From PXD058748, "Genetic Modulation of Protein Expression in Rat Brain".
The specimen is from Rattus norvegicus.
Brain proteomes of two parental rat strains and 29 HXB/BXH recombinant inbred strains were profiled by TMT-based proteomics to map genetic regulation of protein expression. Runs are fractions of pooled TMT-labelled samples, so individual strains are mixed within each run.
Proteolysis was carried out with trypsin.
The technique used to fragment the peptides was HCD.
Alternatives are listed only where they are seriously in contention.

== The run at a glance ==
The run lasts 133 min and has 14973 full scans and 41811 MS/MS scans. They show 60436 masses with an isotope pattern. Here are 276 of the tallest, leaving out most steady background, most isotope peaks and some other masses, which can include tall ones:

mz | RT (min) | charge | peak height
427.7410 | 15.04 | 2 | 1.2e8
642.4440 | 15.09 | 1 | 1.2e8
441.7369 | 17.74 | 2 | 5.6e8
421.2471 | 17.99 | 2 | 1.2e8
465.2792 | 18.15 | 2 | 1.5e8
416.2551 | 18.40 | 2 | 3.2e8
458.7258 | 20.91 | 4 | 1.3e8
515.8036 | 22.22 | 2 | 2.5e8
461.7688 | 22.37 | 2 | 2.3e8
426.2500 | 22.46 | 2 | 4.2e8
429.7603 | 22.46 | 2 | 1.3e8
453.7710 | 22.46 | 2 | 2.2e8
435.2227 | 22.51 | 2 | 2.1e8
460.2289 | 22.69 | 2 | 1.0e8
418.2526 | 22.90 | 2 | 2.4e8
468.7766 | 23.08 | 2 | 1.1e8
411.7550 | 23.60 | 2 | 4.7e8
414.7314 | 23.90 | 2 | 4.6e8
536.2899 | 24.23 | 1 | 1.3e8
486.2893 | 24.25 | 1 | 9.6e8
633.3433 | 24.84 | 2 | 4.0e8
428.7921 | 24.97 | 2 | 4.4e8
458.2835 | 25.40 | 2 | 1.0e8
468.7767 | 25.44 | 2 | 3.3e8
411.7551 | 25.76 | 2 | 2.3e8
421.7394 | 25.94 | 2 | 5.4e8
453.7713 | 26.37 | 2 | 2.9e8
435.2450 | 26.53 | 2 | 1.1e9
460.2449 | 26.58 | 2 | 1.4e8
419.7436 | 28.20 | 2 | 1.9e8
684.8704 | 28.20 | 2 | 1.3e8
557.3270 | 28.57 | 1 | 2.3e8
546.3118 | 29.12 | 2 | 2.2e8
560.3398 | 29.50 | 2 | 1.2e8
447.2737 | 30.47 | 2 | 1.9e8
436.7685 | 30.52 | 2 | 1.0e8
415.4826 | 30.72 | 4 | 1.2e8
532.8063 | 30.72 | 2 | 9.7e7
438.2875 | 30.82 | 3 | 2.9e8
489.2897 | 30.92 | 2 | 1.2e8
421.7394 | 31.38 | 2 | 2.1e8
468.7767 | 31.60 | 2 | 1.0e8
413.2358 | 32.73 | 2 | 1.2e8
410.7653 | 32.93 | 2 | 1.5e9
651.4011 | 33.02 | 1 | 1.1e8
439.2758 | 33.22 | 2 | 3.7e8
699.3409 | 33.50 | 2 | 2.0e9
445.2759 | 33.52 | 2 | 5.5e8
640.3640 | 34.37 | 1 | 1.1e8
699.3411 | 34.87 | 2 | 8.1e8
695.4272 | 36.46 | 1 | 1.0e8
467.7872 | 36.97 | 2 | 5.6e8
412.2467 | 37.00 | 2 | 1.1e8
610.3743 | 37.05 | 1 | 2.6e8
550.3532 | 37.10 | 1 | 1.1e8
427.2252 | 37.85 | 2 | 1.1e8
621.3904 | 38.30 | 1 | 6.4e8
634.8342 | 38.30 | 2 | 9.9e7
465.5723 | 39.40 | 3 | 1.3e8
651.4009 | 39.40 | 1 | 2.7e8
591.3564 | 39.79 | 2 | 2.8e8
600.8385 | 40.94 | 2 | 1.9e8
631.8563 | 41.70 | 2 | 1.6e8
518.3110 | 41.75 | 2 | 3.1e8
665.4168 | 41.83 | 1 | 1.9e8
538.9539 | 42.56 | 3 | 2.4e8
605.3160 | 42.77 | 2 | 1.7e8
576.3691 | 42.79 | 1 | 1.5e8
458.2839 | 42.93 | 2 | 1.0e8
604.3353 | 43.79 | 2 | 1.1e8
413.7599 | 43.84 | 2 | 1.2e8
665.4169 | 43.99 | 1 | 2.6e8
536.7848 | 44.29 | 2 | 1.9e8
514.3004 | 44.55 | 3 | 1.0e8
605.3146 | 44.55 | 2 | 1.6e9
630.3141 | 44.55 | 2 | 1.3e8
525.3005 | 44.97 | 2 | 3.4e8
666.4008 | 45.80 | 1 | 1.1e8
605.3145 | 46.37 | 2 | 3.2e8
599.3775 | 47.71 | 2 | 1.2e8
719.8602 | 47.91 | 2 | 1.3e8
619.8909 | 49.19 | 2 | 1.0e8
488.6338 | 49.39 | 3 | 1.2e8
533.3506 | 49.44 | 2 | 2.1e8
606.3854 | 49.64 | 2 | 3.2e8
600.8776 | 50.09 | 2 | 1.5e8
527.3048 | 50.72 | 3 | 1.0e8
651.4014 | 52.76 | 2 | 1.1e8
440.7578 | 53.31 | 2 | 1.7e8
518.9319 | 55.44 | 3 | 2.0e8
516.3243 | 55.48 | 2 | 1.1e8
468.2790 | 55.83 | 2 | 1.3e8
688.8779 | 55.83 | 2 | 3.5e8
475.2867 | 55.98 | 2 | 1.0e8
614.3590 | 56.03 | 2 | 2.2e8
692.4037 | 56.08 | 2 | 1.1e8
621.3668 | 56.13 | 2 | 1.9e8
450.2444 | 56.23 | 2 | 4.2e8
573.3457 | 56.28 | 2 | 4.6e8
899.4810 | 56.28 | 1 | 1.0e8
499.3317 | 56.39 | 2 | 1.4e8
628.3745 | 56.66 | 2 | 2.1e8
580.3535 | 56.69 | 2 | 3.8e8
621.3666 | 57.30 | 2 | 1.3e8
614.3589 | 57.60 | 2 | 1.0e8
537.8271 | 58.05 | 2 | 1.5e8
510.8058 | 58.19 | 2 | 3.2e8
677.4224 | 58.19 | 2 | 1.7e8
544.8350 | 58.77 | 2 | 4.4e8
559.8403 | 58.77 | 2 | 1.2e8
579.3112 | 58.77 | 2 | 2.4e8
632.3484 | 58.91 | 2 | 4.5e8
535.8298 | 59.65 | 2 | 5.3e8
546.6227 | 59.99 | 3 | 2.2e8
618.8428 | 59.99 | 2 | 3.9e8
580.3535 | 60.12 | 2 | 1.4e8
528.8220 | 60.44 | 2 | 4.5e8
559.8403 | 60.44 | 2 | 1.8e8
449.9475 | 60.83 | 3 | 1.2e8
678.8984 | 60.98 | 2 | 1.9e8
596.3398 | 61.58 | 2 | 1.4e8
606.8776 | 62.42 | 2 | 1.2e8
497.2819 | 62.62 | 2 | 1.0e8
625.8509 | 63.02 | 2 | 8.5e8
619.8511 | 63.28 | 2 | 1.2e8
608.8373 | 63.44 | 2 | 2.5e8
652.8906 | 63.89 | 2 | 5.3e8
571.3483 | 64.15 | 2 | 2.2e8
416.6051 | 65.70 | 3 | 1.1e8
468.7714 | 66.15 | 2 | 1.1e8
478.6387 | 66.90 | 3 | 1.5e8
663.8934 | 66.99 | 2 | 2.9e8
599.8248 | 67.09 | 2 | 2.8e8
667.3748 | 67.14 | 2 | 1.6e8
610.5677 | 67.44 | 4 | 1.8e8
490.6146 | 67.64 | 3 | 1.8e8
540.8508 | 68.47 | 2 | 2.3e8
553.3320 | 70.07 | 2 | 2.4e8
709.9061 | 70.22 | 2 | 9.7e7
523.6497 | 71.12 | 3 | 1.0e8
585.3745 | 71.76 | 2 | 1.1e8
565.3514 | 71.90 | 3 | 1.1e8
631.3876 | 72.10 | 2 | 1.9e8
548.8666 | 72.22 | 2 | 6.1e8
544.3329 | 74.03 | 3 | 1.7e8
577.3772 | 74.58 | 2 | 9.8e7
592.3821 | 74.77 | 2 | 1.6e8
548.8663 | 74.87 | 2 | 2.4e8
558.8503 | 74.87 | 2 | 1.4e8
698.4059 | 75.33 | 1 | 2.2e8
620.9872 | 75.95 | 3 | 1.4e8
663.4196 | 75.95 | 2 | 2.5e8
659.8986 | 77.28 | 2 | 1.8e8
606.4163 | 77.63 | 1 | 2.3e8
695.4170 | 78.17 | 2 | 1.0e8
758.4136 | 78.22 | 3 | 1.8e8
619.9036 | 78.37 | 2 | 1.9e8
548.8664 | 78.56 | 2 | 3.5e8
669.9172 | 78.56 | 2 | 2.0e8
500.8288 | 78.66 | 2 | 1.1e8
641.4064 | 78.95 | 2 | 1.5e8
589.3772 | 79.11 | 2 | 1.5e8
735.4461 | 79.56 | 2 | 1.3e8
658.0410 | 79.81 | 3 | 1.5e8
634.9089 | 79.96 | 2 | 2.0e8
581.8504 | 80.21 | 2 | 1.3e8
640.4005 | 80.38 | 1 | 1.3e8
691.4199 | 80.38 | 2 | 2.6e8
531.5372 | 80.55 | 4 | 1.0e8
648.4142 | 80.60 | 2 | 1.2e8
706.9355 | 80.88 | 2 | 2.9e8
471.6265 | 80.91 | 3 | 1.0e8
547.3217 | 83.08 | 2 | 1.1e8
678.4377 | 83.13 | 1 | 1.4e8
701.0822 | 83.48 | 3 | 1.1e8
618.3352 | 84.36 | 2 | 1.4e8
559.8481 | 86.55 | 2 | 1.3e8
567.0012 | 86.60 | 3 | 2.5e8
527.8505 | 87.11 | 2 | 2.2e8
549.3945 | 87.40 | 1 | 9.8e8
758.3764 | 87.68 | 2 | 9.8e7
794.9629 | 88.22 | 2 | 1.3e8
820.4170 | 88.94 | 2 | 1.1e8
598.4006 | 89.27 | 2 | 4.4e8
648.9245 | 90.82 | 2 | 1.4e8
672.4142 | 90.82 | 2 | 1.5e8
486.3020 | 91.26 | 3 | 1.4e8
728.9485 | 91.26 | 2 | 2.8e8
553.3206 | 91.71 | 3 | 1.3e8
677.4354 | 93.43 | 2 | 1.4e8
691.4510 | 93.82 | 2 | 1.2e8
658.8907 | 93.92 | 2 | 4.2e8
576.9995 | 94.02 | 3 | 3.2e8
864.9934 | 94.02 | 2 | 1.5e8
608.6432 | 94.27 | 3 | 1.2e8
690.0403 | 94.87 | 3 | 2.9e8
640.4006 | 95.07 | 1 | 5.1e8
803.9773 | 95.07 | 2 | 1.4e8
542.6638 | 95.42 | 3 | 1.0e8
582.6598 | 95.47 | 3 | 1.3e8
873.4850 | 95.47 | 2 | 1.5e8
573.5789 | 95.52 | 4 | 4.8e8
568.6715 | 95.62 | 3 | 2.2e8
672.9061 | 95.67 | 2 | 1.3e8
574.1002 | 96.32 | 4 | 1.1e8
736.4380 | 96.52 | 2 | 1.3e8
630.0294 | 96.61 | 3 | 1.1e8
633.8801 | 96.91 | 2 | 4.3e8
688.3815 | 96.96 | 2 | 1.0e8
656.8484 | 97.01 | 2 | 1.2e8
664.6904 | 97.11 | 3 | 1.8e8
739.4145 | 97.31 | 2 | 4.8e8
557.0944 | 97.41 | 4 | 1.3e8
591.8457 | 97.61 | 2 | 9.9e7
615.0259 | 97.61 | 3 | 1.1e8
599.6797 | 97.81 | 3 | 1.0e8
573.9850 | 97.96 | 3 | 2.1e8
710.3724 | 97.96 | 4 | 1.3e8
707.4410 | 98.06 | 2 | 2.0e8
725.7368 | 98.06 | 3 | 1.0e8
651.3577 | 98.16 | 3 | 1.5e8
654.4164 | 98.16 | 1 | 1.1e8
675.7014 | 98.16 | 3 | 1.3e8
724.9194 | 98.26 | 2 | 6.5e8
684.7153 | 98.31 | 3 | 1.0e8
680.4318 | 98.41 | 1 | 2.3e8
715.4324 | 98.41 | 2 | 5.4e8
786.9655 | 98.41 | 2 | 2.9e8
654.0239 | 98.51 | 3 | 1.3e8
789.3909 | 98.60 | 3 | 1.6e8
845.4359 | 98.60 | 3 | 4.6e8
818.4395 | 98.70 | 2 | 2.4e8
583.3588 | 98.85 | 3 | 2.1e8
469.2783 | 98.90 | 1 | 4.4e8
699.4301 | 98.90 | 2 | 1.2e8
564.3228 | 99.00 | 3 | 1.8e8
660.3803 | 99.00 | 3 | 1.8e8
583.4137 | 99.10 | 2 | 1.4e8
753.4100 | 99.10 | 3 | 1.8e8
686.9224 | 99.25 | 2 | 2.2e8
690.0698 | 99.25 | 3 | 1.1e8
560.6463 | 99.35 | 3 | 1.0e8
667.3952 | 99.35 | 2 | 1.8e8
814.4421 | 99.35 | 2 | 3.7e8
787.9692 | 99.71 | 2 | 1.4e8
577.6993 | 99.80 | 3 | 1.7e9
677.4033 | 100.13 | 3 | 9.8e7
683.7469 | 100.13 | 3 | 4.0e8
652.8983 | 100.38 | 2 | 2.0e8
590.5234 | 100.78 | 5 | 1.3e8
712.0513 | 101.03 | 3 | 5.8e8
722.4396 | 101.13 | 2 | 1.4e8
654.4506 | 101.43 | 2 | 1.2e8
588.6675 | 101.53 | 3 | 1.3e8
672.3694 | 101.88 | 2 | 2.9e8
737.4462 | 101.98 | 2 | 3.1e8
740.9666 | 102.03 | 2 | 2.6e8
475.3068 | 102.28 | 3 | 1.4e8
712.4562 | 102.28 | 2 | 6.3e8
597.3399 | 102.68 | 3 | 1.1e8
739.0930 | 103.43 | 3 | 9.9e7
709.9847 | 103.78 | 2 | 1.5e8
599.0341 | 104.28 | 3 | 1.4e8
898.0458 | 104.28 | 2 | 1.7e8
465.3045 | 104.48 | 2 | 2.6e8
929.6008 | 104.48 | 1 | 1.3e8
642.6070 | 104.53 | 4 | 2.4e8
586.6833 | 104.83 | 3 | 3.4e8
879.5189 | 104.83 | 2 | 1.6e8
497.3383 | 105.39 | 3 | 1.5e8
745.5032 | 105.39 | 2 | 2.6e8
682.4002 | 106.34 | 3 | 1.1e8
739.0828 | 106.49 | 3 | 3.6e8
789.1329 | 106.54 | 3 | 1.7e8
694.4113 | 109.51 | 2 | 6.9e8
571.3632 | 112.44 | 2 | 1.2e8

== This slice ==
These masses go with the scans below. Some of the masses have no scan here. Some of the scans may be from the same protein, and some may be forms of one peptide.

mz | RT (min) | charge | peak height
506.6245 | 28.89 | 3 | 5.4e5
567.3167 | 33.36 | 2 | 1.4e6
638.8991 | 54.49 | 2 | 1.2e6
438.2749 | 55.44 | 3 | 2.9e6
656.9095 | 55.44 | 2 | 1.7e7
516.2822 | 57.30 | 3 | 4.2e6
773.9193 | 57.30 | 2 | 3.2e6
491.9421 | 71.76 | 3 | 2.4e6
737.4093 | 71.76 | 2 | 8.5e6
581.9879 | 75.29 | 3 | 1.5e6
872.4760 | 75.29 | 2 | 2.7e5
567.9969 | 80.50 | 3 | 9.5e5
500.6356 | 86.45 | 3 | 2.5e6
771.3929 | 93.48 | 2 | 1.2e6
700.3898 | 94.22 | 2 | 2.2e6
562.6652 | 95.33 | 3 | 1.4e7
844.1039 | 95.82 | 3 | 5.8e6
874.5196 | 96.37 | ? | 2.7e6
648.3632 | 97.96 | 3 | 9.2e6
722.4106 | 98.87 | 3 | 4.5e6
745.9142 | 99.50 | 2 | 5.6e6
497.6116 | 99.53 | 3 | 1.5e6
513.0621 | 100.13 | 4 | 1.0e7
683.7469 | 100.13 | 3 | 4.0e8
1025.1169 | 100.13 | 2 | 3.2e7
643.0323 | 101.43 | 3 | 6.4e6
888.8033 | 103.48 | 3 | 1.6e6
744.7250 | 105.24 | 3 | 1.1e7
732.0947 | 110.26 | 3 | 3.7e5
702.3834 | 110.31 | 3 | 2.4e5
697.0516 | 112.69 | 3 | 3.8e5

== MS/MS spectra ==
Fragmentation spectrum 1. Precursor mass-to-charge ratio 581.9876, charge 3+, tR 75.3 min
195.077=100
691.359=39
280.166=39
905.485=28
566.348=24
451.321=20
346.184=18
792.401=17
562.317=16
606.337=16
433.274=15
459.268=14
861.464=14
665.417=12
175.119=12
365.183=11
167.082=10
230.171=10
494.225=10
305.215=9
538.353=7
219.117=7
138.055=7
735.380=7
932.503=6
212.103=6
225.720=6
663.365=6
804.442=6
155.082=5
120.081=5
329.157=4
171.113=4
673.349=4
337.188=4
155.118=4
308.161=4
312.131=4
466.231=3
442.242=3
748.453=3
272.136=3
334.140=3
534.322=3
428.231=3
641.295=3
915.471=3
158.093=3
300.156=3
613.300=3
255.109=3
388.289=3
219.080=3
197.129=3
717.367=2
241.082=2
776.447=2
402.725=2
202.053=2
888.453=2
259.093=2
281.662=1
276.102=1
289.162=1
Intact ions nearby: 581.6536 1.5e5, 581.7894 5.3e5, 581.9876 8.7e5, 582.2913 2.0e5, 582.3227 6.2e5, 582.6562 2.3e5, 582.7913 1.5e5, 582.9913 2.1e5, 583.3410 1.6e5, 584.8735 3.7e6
Leading candidate: (tmtpro)-QEELGAM(ox)VDK(tmtpro) 99%
Matched peaks: 276.102 int GAM(ox), 300.156 int ELG, 305.215 cleaved tag, 433.274 b1, 451.321 y1, 534.322 a2, 562.317 b2, 566.348 y2, 663.365 a3, 665.417 y3, 673.349 b3-H2O, 691.359 b3, 748.453 y4-CH4SO, 776.447 a4, 804.442 b4, 861.464 b5, 915.471 b6-NH3, 932.503 b6

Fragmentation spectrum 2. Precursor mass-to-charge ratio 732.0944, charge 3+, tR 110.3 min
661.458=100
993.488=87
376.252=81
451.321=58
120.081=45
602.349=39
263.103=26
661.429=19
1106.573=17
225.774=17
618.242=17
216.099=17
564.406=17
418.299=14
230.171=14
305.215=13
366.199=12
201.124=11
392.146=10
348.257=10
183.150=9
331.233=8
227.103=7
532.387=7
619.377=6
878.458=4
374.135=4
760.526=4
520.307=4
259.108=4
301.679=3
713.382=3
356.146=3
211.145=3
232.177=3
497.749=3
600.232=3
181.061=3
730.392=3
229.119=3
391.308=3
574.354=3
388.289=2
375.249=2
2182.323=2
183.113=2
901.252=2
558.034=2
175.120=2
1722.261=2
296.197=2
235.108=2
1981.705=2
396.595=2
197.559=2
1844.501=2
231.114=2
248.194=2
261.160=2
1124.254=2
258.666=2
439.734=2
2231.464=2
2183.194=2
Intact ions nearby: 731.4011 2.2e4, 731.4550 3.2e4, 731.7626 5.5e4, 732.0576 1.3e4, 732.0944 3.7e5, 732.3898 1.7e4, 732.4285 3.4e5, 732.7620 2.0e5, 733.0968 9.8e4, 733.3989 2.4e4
Leading candidate: (tmtpro)-APEEFDLLSQVPLK(tmtpro) 99%
Matched peaks: 120.081 Imm-F, 183.113 int LS-H2O, 183.150 int PL-CO, 201.124 int LS, 211.145 int PL, 216.099 int SQ, 227.103 int PE, 229.119 int DL, 235.108 int FD-CO, 263.103 int FD, 305.215 cleaved tag, 331.233 y3^2+, 348.257 a1, 356.146 int PEE, 374.135 int EFD-H2O, 376.252 b1, 392.146 int EFD, 451.321 y1, 564.406 y2, 574.354 a3, 602.349 b3, 618.242 int PEEFD, 661.458 y3, 713.382 b4-H2O, 760.526 y4, 878.458 b5, 993.488 b6, 1106.573 b7

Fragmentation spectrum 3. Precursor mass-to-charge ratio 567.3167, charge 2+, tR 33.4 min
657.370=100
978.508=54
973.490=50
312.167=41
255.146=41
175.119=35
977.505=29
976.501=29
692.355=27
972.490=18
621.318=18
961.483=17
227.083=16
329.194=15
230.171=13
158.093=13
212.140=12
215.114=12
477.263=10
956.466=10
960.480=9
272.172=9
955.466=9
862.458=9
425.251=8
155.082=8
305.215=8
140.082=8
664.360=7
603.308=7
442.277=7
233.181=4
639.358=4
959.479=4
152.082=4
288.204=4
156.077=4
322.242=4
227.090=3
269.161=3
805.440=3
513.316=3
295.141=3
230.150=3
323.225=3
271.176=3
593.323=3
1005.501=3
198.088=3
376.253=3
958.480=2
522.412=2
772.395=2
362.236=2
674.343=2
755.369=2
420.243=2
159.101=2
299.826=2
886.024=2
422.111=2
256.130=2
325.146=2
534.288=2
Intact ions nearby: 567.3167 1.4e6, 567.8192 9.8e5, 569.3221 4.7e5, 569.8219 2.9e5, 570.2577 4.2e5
Leading candidate: (tmtpro)-GDSGALGPR 98%
Matched peaks: 155.082 int GP, 158.093 y1-NH3, 175.119 y1, 255.146 y2-NH3, 272.172 y2, 305.215 cleaved tag, 312.167 y3-NH3, 329.194 y3, 362.236 b1, 425.251 y4-NH3, 442.277 y4, 477.263 b2, 513.316 y5, 593.323 a4, 603.308 b4-H2O, 621.318 b4, 639.358 y7-H2O, 657.370 y7, 664.360 a5, 674.343 b5-H2O, 692.355 b5, 755.369 y8-NH3, 772.395 y8, 805.440 b6, 862.458 b7

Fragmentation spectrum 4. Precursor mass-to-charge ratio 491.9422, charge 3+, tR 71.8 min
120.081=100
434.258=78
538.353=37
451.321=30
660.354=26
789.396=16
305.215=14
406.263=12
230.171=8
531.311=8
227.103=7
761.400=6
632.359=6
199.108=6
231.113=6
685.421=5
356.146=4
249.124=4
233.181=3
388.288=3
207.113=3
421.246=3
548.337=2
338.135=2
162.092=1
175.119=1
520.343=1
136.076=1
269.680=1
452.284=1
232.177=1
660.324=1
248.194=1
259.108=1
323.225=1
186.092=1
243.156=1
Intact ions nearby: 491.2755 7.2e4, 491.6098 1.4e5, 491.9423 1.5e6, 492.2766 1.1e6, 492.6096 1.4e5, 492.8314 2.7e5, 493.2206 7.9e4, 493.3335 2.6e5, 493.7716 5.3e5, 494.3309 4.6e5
Leading candidate: (tmtpro)-EPEEFSK(tmtpro) 95%
Matched peaks: 120.081 Imm-F, 199.108 int PE-CO, 227.103 int PE, 269.680 y2^2+, 305.215 cleaved tag, 338.135 int PEE-H2O, 356.146 int PEE, 406.263 a1, 434.258 b1, 451.321 y1, 520.343 y2-H2O, 531.311 b2, 538.353 y2, 632.359 a3, 660.354 b3, 685.421 y3, 761.400 a4, 789.396 b4

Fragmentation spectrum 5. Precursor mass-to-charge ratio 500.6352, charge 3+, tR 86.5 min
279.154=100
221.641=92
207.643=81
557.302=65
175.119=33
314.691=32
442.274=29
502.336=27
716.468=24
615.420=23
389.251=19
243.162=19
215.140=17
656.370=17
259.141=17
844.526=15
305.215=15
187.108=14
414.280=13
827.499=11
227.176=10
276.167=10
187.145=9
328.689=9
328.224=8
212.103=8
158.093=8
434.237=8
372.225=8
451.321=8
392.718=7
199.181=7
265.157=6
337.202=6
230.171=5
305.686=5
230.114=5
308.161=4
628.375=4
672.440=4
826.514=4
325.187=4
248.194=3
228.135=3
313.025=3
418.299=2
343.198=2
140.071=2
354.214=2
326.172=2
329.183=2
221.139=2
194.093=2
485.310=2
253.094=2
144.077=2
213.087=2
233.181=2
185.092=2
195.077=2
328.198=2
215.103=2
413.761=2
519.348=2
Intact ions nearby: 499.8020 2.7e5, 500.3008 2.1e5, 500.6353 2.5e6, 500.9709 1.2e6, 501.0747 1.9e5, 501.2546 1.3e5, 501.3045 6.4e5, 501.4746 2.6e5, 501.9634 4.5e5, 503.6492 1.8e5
Leading candidate: (tmtpro)-HDVQTLLLTR 99%
Matched peaks: 158.093 y1-NH3, 175.119 y1, 187.108 int DV-CO, 187.145 int TL-CO, 199.181 int LL-CO, 212.103 int QT-H2O, 215.103 int DV, 215.140 int TL, 221.641 b1^2+, 227.176 int LL, 228.135 int VQ, 230.114 int QT, 259.141 y2-NH3, 276.167 y2, 279.154 b2^2+, 305.215 cleaved tag, 325.187 int QTL-H2O, 328.224 int TLL, 328.689 b3^2+, 329.183 int VQT, 343.198 int QTL, 372.225 y3-NH3, 389.251 y3, 392.718 b4^2+, 413.761 y7-H2O^2+, 414.280 a1, 434.237 b5-H2O^2+, 442.274 b1, 485.310 y4-NH3, 502.336 y4, 557.302 b2, 615.420 y5, 628.375 a3, 656.370 b3, 716.468 y6, 826.514 y7-H2O, 827.499 y7-NH3, 844.526 y7

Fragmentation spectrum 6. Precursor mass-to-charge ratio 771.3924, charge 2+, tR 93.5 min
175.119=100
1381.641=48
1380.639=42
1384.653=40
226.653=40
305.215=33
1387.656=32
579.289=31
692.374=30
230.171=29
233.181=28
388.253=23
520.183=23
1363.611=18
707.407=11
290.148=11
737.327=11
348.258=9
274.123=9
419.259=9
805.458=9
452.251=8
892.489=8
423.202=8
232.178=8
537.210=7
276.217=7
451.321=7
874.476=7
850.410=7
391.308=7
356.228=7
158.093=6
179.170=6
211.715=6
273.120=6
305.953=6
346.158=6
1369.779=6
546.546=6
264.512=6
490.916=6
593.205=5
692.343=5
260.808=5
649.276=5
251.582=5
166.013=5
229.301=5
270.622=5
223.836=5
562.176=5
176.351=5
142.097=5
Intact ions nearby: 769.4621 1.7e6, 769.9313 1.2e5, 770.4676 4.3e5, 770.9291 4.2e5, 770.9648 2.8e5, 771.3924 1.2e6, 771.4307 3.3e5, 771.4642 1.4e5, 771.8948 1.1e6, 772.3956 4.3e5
Leading candidate: (tmtpro)-NC(cam)LLSLC(cam)SDR 99%
Matched peaks: 158.093 y1-NH3, 175.119 y1, 273.120 y2-NH3, 290.148 y2, 305.215 cleaved tag, 419.259 b1, 520.183 y4-NH3, 537.210 y4, 579.289 b2, 692.374 b3, 737.327 y6, 805.458 b4, 850.410 y7, 874.476 b5-H2O, 892.489 b5

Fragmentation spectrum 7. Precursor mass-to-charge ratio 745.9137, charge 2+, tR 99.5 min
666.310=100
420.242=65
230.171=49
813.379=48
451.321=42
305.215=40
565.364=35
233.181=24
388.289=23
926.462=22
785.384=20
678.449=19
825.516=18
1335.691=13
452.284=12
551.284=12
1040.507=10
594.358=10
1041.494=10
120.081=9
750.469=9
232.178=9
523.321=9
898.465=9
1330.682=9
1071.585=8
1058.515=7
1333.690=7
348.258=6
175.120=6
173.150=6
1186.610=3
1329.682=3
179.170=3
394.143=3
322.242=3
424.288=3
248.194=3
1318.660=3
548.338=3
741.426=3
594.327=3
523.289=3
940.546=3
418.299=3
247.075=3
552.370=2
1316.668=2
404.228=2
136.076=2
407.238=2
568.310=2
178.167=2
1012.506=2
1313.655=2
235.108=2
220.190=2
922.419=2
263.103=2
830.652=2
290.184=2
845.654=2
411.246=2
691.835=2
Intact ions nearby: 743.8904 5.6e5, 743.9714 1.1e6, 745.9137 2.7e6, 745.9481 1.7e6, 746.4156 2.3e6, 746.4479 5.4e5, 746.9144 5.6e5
Leading candidate: (tmtpro)-DMDFLNK(tmtpro) 99%
Matched peaks: 120.081 Imm-F, 235.108 int DF-CO, 247.075 int MD, 263.103 int DF, 305.215 cleaved tag, 394.143 int MDF, 420.242 b1, 451.321 y1, 523.289 a2, 548.338 y2-NH3, 551.284 b2, 565.364 y2, 666.310 b3, 678.449 y3, 785.384 a4, 813.379 b4, 825.516 y4, 898.465 a5, 926.462 b5, 940.546 y5, 1012.506 a6, 1040.507 b6, 1071.585 y6

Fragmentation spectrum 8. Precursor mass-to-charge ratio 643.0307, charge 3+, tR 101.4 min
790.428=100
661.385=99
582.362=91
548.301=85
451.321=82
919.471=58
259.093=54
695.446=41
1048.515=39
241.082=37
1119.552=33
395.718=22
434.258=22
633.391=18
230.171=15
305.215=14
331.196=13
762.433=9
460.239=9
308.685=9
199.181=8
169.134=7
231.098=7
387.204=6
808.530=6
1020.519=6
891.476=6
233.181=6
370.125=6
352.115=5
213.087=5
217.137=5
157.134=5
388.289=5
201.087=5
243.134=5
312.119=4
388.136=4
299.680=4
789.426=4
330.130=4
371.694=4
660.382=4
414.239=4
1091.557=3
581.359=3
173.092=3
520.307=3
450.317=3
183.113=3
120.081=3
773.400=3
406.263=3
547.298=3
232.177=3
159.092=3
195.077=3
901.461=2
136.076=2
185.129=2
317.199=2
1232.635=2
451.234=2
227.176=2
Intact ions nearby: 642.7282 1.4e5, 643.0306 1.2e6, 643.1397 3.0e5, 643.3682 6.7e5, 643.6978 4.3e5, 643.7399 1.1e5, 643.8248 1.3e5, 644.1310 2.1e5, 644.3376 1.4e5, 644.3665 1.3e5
Leading candidate: (tmtpro)-ENLEEEAIIMK(tmtpro) 99%
Matched peaks: 157.134 int AI-CO, 173.092 int EA-CO, 185.129 int AI, 199.181 int II-CO, 201.087 int EA, 227.176 int II, 231.098 int EE-CO, 241.082 int EE-H2O, 243.134 int LE, 259.093 int EE, 305.215 cleaved tag, 312.119 int EEA-H2O, 330.130 int EEA, 370.125 int EEE-H2O, 388.136 int EEE, 406.263 a1, 434.258 b1, 451.321 y1, 520.307 a2, 548.301 b2, 582.362 y2, 633.391 a3, 661.385 b3, 695.446 y3, 762.433 a4, 773.400 b4-NH3, 790.428 b4, 808.530 y4, 891.476 a5, 901.461 b5-H2O, 919.471 b5, 1020.519 a6, 1048.515 b6, 1091.557 a7, 1119.552 b7, 1232.635 b8

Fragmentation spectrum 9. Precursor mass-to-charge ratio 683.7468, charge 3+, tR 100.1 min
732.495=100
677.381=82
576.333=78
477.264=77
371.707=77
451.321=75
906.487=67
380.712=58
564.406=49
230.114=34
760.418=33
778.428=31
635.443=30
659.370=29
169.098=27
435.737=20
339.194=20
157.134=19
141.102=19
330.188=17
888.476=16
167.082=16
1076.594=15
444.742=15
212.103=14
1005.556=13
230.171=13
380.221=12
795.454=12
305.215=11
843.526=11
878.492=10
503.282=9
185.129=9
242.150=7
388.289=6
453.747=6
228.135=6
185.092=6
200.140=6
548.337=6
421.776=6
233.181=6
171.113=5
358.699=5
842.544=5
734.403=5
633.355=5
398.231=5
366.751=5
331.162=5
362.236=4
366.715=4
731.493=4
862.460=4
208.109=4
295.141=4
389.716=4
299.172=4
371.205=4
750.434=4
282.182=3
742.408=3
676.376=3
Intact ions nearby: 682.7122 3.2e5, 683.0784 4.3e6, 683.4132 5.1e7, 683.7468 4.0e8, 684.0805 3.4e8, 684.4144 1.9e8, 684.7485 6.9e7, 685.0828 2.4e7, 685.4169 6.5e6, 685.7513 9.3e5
Leading candidate: (tmtpro)-GDVTTQVALQPALK(tmtpro) 99%
Matched peaks: 141.102 int PA-CO, 157.134 int AL-CO, 169.098 int PA, 171.113 int VA, 185.129 int AL, 200.140 int QV-CO, 212.103 int TQ-H2O, 228.135 int QV, 230.114 int TQ, 242.150 int LQ, 282.182 int PAL, 299.172 int QVA, 305.215 cleaved tag, 331.162 int TTQ, 362.236 b1, 366.751 y4^2+, 451.321 y1, 477.264 b2, 548.337 a3, 564.406 y2, 576.333 b3, 635.443 y3, 659.370 b4-H2O, 677.381 b4, 732.495 y4, 750.434 a5, 760.418 b5-H2O, 778.428 b5, 843.526 y5-NH3, 878.492 a6, 888.476 b6-H2O, 906.487 b6, 1005.556 b7, 1076.594 b8

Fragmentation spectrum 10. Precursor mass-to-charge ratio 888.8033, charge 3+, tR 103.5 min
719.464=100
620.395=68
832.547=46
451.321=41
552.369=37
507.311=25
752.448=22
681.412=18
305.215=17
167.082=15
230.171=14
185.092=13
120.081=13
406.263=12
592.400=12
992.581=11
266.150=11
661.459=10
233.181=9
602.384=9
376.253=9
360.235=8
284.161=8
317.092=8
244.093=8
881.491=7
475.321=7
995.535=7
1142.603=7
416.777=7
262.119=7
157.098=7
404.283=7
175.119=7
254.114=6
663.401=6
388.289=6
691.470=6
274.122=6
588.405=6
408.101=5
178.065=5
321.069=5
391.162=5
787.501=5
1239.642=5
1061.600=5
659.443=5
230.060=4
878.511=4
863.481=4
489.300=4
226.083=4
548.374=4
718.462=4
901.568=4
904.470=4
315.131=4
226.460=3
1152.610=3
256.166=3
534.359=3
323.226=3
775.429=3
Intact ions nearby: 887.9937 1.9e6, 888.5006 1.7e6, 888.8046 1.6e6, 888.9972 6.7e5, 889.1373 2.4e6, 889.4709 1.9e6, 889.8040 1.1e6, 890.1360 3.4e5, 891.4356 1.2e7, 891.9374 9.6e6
Leading candidate: (tmtpro)-TTIVIC(cam)C(cam)SPSVFNEAETK(tmtpro) 99%
Matched peaks: 120.081 Imm-F, 157.098 int SP-CO, 167.082 int SP-H2O, 185.092 int SP, 226.083 int NE-H2O, 244.093 int NE, 262.119 int FN, 266.150 int PSV-H2O, 274.122 int IC(cam), 284.161 int PSV, 305.215 cleaved tag, 315.131 int NEA, 321.069 int C(cam)C(cam), 391.162 int FNE, 406.263 b1, 408.101 int C(cam)C(cam)S, 451.321 y1, 489.300 b2-H2O, 507.311 b2, 534.359 y2-H2O, 552.369 y2, 592.400 a3, 602.384 b3-H2O, 620.395 b3, 663.401 y3-H2O, 681.412 y3, 691.470 a4, 719.464 b4, 752.448 y4, 832.547 b5, 863.481 y5-H2O, 881.491 y5, 992.581 b6, 995.535 y6, 1142.603 y7, 1152.610 b7, 1239.642 b8

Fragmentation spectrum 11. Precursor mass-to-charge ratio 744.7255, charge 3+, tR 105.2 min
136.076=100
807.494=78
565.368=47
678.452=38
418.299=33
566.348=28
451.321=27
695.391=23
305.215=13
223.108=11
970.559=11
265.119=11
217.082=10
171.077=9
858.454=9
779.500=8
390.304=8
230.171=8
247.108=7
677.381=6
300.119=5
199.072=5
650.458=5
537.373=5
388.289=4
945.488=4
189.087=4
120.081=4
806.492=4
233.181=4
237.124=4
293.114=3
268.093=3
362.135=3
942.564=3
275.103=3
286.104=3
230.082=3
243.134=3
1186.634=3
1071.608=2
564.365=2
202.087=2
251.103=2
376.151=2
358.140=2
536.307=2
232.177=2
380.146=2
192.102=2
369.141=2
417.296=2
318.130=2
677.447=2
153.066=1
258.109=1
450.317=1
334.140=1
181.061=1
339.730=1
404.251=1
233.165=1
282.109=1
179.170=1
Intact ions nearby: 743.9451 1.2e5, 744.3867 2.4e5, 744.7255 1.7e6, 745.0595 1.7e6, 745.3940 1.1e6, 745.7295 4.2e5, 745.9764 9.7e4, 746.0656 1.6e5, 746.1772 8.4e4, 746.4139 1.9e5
Leading candidate: (tmtpro)-LFLEYTDTSYEDK(tmtpro) 99%
Matched peaks: 120.081 Imm-F, 136.076 Imm-Y, 171.077 int TS-H2O, 189.087 int TS, 199.072 int TD-H2O, 217.082 int TD, 223.108 int SY-CO, 237.124 int YT-CO, 243.134 int LE, 247.108 int YT-H2O, 251.103 int SY, 265.119 int YT, 275.103 int EY-H2O, 293.114 int EY, 300.119 int TDT-H2O, 305.215 cleaved tag, 318.130 int TDT, 362.135 int YTD-H2O, 380.146 int YTD, 390.304 a1, 418.299 b1, 451.321 y1, 537.373 a2, 565.368 b2, 566.348 y2, 650.458 a3, 677.381 y3-H2O, 678.452 b3, 695.391 y3, 779.500 a4, 807.494 b4, 858.454 y4, 942.564 a5, 945.488 y5, 970.559 b5, 1071.608 b6, 1186.634 b7

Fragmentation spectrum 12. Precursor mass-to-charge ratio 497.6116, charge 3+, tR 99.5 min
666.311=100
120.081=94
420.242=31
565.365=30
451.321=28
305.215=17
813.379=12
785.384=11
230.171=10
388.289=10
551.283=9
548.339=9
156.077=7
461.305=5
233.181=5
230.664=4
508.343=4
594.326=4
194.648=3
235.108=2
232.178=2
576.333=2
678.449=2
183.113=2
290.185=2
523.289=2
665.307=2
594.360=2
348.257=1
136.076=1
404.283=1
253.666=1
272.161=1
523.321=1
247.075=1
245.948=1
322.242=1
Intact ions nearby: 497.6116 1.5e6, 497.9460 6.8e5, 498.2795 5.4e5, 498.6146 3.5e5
The same neutral mass as scan 7, in a different charge state and at about the same time. Shared peaks include that scan's b1, b2, b3, b4, y1, y2 and y3.
Leading candidate: (tmtpro)-DMDFLNK(tmtpro) 98%
Matched peaks: 120.081 Imm-F, 247.075 int MD, 305.215 cleaved tag, 420.242 b1, 451.321 y1, 523.289 a2, 548.339 y2-NH3, 551.283 b2, 565.365 y2, 666.311 b3, 678.449 y3, 785.384 a4, 813.379 b4

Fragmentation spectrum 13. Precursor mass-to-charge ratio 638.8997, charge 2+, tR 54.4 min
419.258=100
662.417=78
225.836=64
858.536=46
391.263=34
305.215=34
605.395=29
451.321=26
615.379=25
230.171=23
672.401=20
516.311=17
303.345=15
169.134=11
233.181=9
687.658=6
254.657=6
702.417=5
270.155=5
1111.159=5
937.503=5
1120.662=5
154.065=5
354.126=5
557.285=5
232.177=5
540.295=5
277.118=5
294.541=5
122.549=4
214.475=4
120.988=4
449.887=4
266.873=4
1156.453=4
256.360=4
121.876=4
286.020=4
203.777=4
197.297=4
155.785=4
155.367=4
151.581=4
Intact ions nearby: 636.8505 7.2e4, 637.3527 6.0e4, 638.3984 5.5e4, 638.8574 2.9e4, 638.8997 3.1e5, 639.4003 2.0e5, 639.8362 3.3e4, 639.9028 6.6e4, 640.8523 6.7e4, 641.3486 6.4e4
Leading candidate: (tmtpro)-NPVGPGK(tmtpro) 90%
Matched peaks: 305.215 cleaved tag, 391.263 a1, 419.258 b1, 451.321 y1, 516.311 b2, 605.395 y3, 615.379 b3, 662.417 y4, 672.401 b4, 858.536 y6

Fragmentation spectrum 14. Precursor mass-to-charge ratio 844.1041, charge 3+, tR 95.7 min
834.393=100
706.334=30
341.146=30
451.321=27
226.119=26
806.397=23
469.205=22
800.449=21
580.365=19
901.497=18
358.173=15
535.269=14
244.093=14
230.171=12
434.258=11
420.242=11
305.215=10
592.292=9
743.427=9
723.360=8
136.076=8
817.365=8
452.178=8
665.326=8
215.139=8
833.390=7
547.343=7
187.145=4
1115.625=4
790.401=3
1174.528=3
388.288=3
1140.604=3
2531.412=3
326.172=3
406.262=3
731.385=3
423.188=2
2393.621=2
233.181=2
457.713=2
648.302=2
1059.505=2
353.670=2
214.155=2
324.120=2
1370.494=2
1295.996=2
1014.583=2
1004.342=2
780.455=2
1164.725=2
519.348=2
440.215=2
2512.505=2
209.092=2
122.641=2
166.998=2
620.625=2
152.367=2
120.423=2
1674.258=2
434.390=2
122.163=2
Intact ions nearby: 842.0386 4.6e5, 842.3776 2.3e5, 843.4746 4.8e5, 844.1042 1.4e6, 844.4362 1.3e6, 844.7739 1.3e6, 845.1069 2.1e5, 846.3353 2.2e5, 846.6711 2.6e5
Leading candidate: (tmtpro)-DDGNQPQDQITITGYEK(tmtpro) 99%
Matched peaks: 136.076 Imm-Y, 187.145 int IT-CO, 215.139 int IT, 226.119 int QP, 244.093 int QD, 305.215 cleaved tag, 341.146 int PQD, 420.242 b1, 451.321 y1, 469.205 int QPQD, 535.269 b2, 580.365 y2, 592.292 b3, 706.334 b4, 743.427 y3, 800.449 y4, 806.397 a5, 817.365 b5-NH3, 834.393 b5, 901.497 y5, 1014.583 y6, 1059.505 b7, 1115.625 y7, 1174.528 b8

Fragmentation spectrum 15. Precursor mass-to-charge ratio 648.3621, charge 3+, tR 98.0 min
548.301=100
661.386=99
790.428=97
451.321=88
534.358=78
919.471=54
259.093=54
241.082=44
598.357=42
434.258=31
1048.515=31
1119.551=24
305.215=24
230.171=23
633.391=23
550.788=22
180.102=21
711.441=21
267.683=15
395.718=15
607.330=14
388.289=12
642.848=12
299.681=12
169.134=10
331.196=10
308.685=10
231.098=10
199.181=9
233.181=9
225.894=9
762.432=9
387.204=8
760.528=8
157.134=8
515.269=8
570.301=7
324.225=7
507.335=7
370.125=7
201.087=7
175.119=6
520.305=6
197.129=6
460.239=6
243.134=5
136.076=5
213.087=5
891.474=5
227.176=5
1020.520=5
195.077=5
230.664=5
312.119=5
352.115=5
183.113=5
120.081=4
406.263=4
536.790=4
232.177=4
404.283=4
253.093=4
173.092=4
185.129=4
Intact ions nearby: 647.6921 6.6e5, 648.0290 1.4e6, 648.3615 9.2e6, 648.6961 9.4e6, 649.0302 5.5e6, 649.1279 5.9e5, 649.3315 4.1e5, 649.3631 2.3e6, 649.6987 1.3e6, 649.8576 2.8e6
Against scan 8, this peptide measures about 15.99 Da heavier. Shared peaks include scan 8's b1, b2, b3, b4, b5, b6, b7 and y1. Moved by the same mass: that scan's y2 to 598.357, y3 to 711.441.
Leading candidate: (tmtpro)-ENLEEEAIIM(ox)K(tmtpro) 99%
Matched peaks: 157.134 int AI-CO, 173.092 int EA-CO, 185.129 int AI, 199.181 int II-CO, 201.087 int EA, 227.176 int II, 231.098 int EE-CO, 241.082 int EE-H2O, 243.134 int LE, 259.093 int EE, 267.683 y2-CH4SO^2+, 299.681 y2^2+, 305.215 cleaved tag, 406.263 a1, 434.258 b1, 451.321 y1, 520.305 a2, 534.358 y2-CH4SO, 548.301 b2, 598.357 y2, 633.391 a3, 661.386 b3, 711.441 y3, 760.528 y4-CH4SO, 762.432 a4, 790.428 b4, 891.474 a5, 919.471 b5, 1020.520 a6, 1048.515 b6, 1119.551 b7

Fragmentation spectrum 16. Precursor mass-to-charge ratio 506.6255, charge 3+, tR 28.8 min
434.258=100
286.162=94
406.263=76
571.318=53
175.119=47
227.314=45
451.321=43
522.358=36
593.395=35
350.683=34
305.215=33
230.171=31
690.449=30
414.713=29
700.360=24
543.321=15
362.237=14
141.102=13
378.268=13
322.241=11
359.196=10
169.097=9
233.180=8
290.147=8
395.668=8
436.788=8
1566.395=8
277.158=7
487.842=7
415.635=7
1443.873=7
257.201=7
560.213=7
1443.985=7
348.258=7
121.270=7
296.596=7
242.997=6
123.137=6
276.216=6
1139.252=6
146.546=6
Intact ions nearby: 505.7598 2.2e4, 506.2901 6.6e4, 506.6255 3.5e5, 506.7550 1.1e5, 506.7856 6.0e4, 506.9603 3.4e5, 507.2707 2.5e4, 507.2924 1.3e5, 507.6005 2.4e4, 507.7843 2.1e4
Leading candidate: (tmtpro)-EHEQPAAK(tmtpro) 99%
Matched peaks: 141.102 int PA-CO, 169.097 int PA, 277.158 b2-H2O^2+, 286.162 b2^2+, 305.215 cleaved tag, 350.683 b3^2+, 406.263 a1, 414.713 b4^2+, 434.258 b1, 451.321 y1, 522.358 y2, 543.321 a2, 571.318 b2, 593.395 y3, 690.449 y4, 700.360 b3

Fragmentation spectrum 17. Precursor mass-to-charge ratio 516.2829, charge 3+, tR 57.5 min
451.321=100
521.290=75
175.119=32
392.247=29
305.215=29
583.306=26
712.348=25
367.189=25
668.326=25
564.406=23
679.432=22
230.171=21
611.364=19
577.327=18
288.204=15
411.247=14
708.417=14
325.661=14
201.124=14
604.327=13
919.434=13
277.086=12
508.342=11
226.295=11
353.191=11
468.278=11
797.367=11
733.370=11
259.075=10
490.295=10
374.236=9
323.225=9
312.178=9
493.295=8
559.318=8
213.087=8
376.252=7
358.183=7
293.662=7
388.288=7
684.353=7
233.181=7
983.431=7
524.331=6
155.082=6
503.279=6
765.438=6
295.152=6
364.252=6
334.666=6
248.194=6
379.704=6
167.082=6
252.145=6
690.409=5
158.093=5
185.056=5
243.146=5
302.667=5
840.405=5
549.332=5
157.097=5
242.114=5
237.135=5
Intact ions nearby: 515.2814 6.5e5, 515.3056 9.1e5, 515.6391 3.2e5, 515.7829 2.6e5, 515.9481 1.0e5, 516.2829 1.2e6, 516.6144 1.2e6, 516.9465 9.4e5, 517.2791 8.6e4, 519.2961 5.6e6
Leading candidate: (tmtpro)-SEM(ox)EADIK(tmtpro) 99%
Matched peaks: 305.215 cleaved tag, 364.252 a1, 392.247 b1, 451.321 y1, 493.295 a2, 503.279 b2-H2O, 521.290 b2, 564.406 y2, 604.327 b3-CH4SO, 668.326 b3, 679.432 y3, 733.370 b4-CH4SO, 797.367 b4, 919.434 b6-CH4SO, 983.431 b6

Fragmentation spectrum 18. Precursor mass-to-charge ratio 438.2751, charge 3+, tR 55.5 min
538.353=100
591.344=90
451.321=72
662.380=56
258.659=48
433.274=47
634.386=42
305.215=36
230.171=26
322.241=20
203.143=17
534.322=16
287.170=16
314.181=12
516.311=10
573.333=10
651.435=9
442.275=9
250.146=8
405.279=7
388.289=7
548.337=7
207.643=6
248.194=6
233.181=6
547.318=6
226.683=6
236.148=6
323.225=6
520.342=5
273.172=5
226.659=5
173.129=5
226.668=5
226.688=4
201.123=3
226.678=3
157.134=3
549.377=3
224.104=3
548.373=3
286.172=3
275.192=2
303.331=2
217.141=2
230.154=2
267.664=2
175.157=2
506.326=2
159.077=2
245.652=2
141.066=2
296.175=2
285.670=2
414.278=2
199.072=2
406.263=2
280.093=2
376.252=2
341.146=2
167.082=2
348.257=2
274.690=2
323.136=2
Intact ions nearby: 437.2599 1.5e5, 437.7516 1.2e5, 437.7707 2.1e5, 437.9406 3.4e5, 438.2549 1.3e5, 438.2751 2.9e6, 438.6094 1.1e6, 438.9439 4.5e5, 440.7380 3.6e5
Leading candidate: (tmtpro)-QTGALSK(tmtpro) 98%
Matched peaks: 141.066 int TG-H2O, 159.077 int TG, 173.129 int LS-CO, 201.123 int LS, 305.215 cleaved tag, 405.279 a1, 433.274 b1, 451.321 y1, 506.326 a2, 516.311 b2-H2O, 520.342 y2-H2O, 534.322 b2, 538.353 y2, 573.333 b3-H2O, 591.344 b3, 634.386 a4, 651.435 y3, 662.380 b4

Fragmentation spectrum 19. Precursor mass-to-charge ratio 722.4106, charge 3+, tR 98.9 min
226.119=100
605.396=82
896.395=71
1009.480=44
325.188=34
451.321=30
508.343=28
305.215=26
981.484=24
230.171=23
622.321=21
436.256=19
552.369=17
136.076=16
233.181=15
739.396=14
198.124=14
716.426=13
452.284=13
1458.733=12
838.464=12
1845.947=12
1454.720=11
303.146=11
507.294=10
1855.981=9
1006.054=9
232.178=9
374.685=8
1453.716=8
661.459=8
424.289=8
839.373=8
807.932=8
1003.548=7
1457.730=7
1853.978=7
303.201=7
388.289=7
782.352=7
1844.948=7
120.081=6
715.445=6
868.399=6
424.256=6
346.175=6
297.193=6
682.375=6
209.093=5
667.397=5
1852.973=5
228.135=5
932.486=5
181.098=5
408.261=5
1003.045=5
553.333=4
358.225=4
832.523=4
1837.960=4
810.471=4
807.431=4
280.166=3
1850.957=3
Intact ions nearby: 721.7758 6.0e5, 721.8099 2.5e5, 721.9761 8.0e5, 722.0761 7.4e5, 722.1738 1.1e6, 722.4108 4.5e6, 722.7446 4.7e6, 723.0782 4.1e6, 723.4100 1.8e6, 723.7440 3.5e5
Leading candidate: (tmtpro)-FTEGVYRVELDTK(tmtpro) 90%
Matched peaks: 120.081 Imm-F, 136.076 Imm-Y, 305.215 cleaved tag, 424.289 a1, 451.321 y1, 452.284 b1, 552.369 y2, 553.333 b2, 667.397 y3, 682.375 b3, 739.396 b4, 807.431 b11^2+, 810.471 a5, 838.464 b5

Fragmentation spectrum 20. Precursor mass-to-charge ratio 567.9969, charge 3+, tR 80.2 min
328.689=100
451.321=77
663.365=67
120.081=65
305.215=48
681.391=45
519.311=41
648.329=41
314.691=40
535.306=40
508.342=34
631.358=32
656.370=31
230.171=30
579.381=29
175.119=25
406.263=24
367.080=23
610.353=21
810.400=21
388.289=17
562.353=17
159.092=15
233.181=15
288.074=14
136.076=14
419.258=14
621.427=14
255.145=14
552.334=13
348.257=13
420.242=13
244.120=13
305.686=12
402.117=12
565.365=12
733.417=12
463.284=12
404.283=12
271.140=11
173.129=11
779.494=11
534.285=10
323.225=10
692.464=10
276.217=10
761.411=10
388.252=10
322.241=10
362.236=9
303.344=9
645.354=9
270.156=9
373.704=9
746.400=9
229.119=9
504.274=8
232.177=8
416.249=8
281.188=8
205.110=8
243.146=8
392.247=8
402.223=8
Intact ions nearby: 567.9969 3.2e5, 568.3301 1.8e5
Leading candidate: (tmtpro)-TEQM(ox)ISIQK(tmtpro) 99%
Matched peaks: 305.215 cleaved tag, 406.263 b1, 451.321 y1, 535.306 b2, 562.353 y2-NH3, 579.381 y2, 645.354 b3-H2O, 663.365 b3, 692.464 y3, 746.400 b4-CH4SO, 779.494 y4, 810.400 b4

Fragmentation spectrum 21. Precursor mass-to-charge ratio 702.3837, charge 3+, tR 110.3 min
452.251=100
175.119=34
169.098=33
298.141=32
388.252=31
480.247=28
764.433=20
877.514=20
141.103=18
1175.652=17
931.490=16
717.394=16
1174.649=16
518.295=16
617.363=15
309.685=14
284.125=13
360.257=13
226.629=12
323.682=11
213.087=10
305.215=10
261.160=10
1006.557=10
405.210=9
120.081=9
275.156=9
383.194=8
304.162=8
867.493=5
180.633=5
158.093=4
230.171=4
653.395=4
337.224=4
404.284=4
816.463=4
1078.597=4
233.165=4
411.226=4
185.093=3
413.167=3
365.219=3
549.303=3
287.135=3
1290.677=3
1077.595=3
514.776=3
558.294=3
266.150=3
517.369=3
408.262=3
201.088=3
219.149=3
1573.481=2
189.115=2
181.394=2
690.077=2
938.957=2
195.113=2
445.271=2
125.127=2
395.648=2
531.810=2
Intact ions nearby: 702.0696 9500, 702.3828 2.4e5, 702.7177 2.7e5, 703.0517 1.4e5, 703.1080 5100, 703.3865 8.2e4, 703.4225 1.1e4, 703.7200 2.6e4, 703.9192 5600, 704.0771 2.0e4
Leading candidate: (tmtpro)-M(ox)PPAVDPAELFVLTER 99%
Matched peaks: 120.081 Imm-F, 141.103 int PA-CO, 158.093 y1-NH3, 169.098 int PA, 175.119 y1, 185.093 int DP-CO, 195.113 int PP, 201.088 int AE, 213.087 int DP, 233.165 int LF-CO, 261.160 int LF, 266.150 int PPA, 284.125 int DPA, 287.135 y2-NH3, 298.141 int PAE, 304.162 y2, 305.215 cleaved tag, 365.219 int PPAV, 383.194 int PAVD, 405.210 y3, 411.226 int PAEL, 413.167 int DPAE, 452.251 b1, 480.247 int PPAVD, 518.295 y4, 549.303 b2, 558.294 int PAELF, 617.363 y5, 653.395 b4-CH4SO, 717.394 b4, 764.433 y6, 816.463 b5, 867.493 b6-CH4SO, 877.514 y7, 931.490 b6, 1006.557 y8, 1077.595 y9, 1078.597 y9 iso1, 1174.649 y10, 1175.652 y10 iso1

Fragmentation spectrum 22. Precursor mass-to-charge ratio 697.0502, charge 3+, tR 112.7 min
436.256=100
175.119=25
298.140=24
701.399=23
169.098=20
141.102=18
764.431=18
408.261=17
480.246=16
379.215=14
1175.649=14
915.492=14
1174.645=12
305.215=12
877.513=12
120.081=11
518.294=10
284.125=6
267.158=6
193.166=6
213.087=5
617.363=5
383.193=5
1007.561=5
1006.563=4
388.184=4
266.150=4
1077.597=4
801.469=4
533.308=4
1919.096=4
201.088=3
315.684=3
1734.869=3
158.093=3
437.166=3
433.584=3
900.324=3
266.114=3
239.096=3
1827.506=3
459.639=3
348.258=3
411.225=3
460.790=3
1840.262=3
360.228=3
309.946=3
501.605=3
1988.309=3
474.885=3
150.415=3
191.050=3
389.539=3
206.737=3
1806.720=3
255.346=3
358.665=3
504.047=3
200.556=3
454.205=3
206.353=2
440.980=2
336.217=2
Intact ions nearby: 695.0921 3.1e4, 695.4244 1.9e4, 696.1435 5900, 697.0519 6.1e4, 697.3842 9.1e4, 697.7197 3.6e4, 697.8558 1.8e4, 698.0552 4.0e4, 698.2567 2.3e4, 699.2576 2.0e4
Relative to scan 21, the neutral mass is about 16.00 Da lighter. Recurring here: scan 21's y1, y4, y5, y6, y7, y8, y9 and y10. Moved by the same mass: scan 21's b1 to 436.256, b2 to 533.308, b4 to 701.399, b6 to 915.492.
Leading candidate: (tmtpro)-MPPAVDPAELFVLTER 99%
Matched peaks: 120.081 Imm-F, 141.102 int PA-CO, 158.093 y1-NH3, 169.098 int PA, 175.119 y1, 201.088 int AE, 213.087 int DP, 266.150 int PPA, 284.125 int DPA, 298.140 int PAE, 305.215 cleaved tag, 360.228 int LFV, 383.193 int PAVD, 388.184 y3-NH3, 408.261 a1, 411.225 int PAEL, 436.256 b1, 480.246 int PPAVD, 518.294 y4, 533.308 b2, 617.363 y5, 701.399 b4, 764.431 y6, 877.513 y7, 915.492 b6, 1006.563 y8, 1007.561 y8 iso1, 1077.597 y9, 1174.645 y10, 1175.649 y10 iso1

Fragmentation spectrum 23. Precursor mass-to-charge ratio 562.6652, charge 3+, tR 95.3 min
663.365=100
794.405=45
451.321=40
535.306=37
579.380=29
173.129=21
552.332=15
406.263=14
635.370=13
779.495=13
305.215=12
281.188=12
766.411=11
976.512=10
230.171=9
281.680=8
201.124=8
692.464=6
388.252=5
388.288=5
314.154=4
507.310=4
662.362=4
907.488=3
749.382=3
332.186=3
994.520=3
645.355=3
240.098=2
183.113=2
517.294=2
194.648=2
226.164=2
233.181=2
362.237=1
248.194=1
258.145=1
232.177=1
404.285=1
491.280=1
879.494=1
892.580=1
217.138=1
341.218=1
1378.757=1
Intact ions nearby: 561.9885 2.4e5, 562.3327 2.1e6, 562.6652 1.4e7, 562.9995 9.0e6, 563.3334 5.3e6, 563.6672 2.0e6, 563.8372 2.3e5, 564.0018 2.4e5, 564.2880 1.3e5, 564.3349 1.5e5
Against scan 20, the neutral mass is about 16.00 Da lighter. Recurring here: that scan's b1, b2, b3, y1, y2, y3 and y4. Shifted by that mass: scan 20's b4 to 794.405.
Leading candidate: (tmtpro)-TEQMISIQK(tmtpro) 99%
Matched peaks: 173.129 int IS-CO, 183.113 int IS-H2O, 201.124 int IS, 226.164 y1^2+, 281.680 y2-NH3^2+, 305.215 cleaved tag, 406.263 b1, 451.321 y1, 507.310 a2, 517.294 b2-H2O, 535.306 b2, 579.380 y2, 635.370 a3, 645.355 b3-H2O, 663.365 b3, 692.464 y3, 766.411 a4, 779.495 y4, 794.405 b4, 879.494 a5, 892.580 y5, 907.488 b5, 976.512 b6-H2O, 994.520 b6

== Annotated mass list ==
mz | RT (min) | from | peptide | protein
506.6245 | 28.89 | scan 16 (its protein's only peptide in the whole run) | (tmtpro)-EHEQPAAK(tmtpro) | Nol7 (rests on one peptide)
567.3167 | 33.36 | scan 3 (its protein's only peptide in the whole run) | (tmtpro)-GDSGALGPR | Col25a1 (rests on one peptide)
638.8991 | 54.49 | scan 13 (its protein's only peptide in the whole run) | (tmtpro)-NPVGPGK(tmtpro) | Rsph1 (rests on one peptide)
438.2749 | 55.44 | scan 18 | (tmtpro)-QTGALSK(tmtpro) | Abcb7
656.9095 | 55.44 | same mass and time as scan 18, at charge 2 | (tmtpro)-QTGALSK(tmtpro) | Abcb7
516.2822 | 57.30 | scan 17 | (tmtpro)-SEM(ox)EADIK(tmtpro) | Pals2
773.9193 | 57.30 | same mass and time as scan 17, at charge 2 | (tmtpro)-SEM(ox)EADIK(tmtpro) | Pals2
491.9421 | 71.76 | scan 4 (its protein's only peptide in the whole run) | (tmtpro)-EPEEFSK(tmtpro) | Fsd1l (rests on one peptide)
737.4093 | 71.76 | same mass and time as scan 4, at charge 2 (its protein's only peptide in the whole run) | (tmtpro)-EPEEFSK(tmtpro) | Fsd1l (rests on one peptide)
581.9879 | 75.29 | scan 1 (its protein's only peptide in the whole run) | (tmtpro)-QEELGAM(ox)VDK(tmtpro) | Hip1r (rests on one peptide)
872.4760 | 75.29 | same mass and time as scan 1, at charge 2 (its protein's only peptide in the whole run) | (tmtpro)-QEELGAM(ox)VDK(tmtpro) | Hip1r (rests on one peptide)
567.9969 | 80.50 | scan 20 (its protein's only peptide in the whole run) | (tmtpro)-TEQM(ox)ISIQK(tmtpro) | Ngef (rests on one peptide)
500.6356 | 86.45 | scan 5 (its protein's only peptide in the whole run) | (tmtpro)-HDVQTLLLTR | Samd9l (rests on one peptide)
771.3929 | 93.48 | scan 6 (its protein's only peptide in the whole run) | (tmtpro)-NC(cam)LLSLC(cam)SDR | Zyg11b (rests on one peptide)
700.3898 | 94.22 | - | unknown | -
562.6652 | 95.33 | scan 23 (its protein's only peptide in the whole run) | (tmtpro)-TEQMISIQK(tmtpro) | Ngef (rests on one peptide)
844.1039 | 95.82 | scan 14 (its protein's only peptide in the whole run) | (tmtpro)-DDGNQPQDQITITGYEK(tmtpro) | Hdlbp (rests on one peptide)
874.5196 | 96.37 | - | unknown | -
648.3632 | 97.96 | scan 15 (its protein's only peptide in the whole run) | (tmtpro)-ENLEEEAIIM(ox)K(tmtpro) | Yjefn3 (rests on one peptide)
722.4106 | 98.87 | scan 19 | (tmtpro)-FTEGVYRVELDTK(tmtpro) | Ttr
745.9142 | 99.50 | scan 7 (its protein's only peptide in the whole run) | (tmtpro)-DMDFLNK(tmtpro) | Pip4k2c (rests on one peptide)
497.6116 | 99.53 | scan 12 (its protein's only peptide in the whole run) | (tmtpro)-DMDFLNK(tmtpro) | Pip4k2c (rests on one peptide)
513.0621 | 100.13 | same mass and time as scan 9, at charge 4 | (tmtpro)-GDVTTQVALQPALK(tmtpro) | Sod2
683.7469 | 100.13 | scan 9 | (tmtpro)-GDVTTQVALQPALK(tmtpro) | Sod2
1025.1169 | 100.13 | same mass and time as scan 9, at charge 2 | (tmtpro)-GDVTTQVALQPALK(tmtpro) | Sod2
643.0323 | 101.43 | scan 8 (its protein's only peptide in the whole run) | (tmtpro)-ENLEEEAIIMK(tmtpro) | Yjefn3 (rests on one peptide)
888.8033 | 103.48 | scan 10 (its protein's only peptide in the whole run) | (tmtpro)-TTIVIC(cam)C(cam)SPSVFNEAETK(tmtpro) | Kif5c (rests on one peptide)
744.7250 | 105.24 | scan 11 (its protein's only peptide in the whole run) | (tmtpro)-LFLEYTDTSYEDK(tmtpro) | Gstm2 (rests on one peptide)
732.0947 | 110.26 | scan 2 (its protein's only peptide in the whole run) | (tmtpro)-APEEFDLLSQVPLK(tmtpro) | Tmlhe (rests on one peptide)
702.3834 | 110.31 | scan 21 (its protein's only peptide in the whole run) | (tmtpro)-M(ox)PPAVDPAELFVLTER | Mrps26 (rests on one peptide)
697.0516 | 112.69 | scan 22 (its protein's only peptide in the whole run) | (tmtpro)-MPPAVDPAELFVLTER | Mrps26 (rests on one peptide)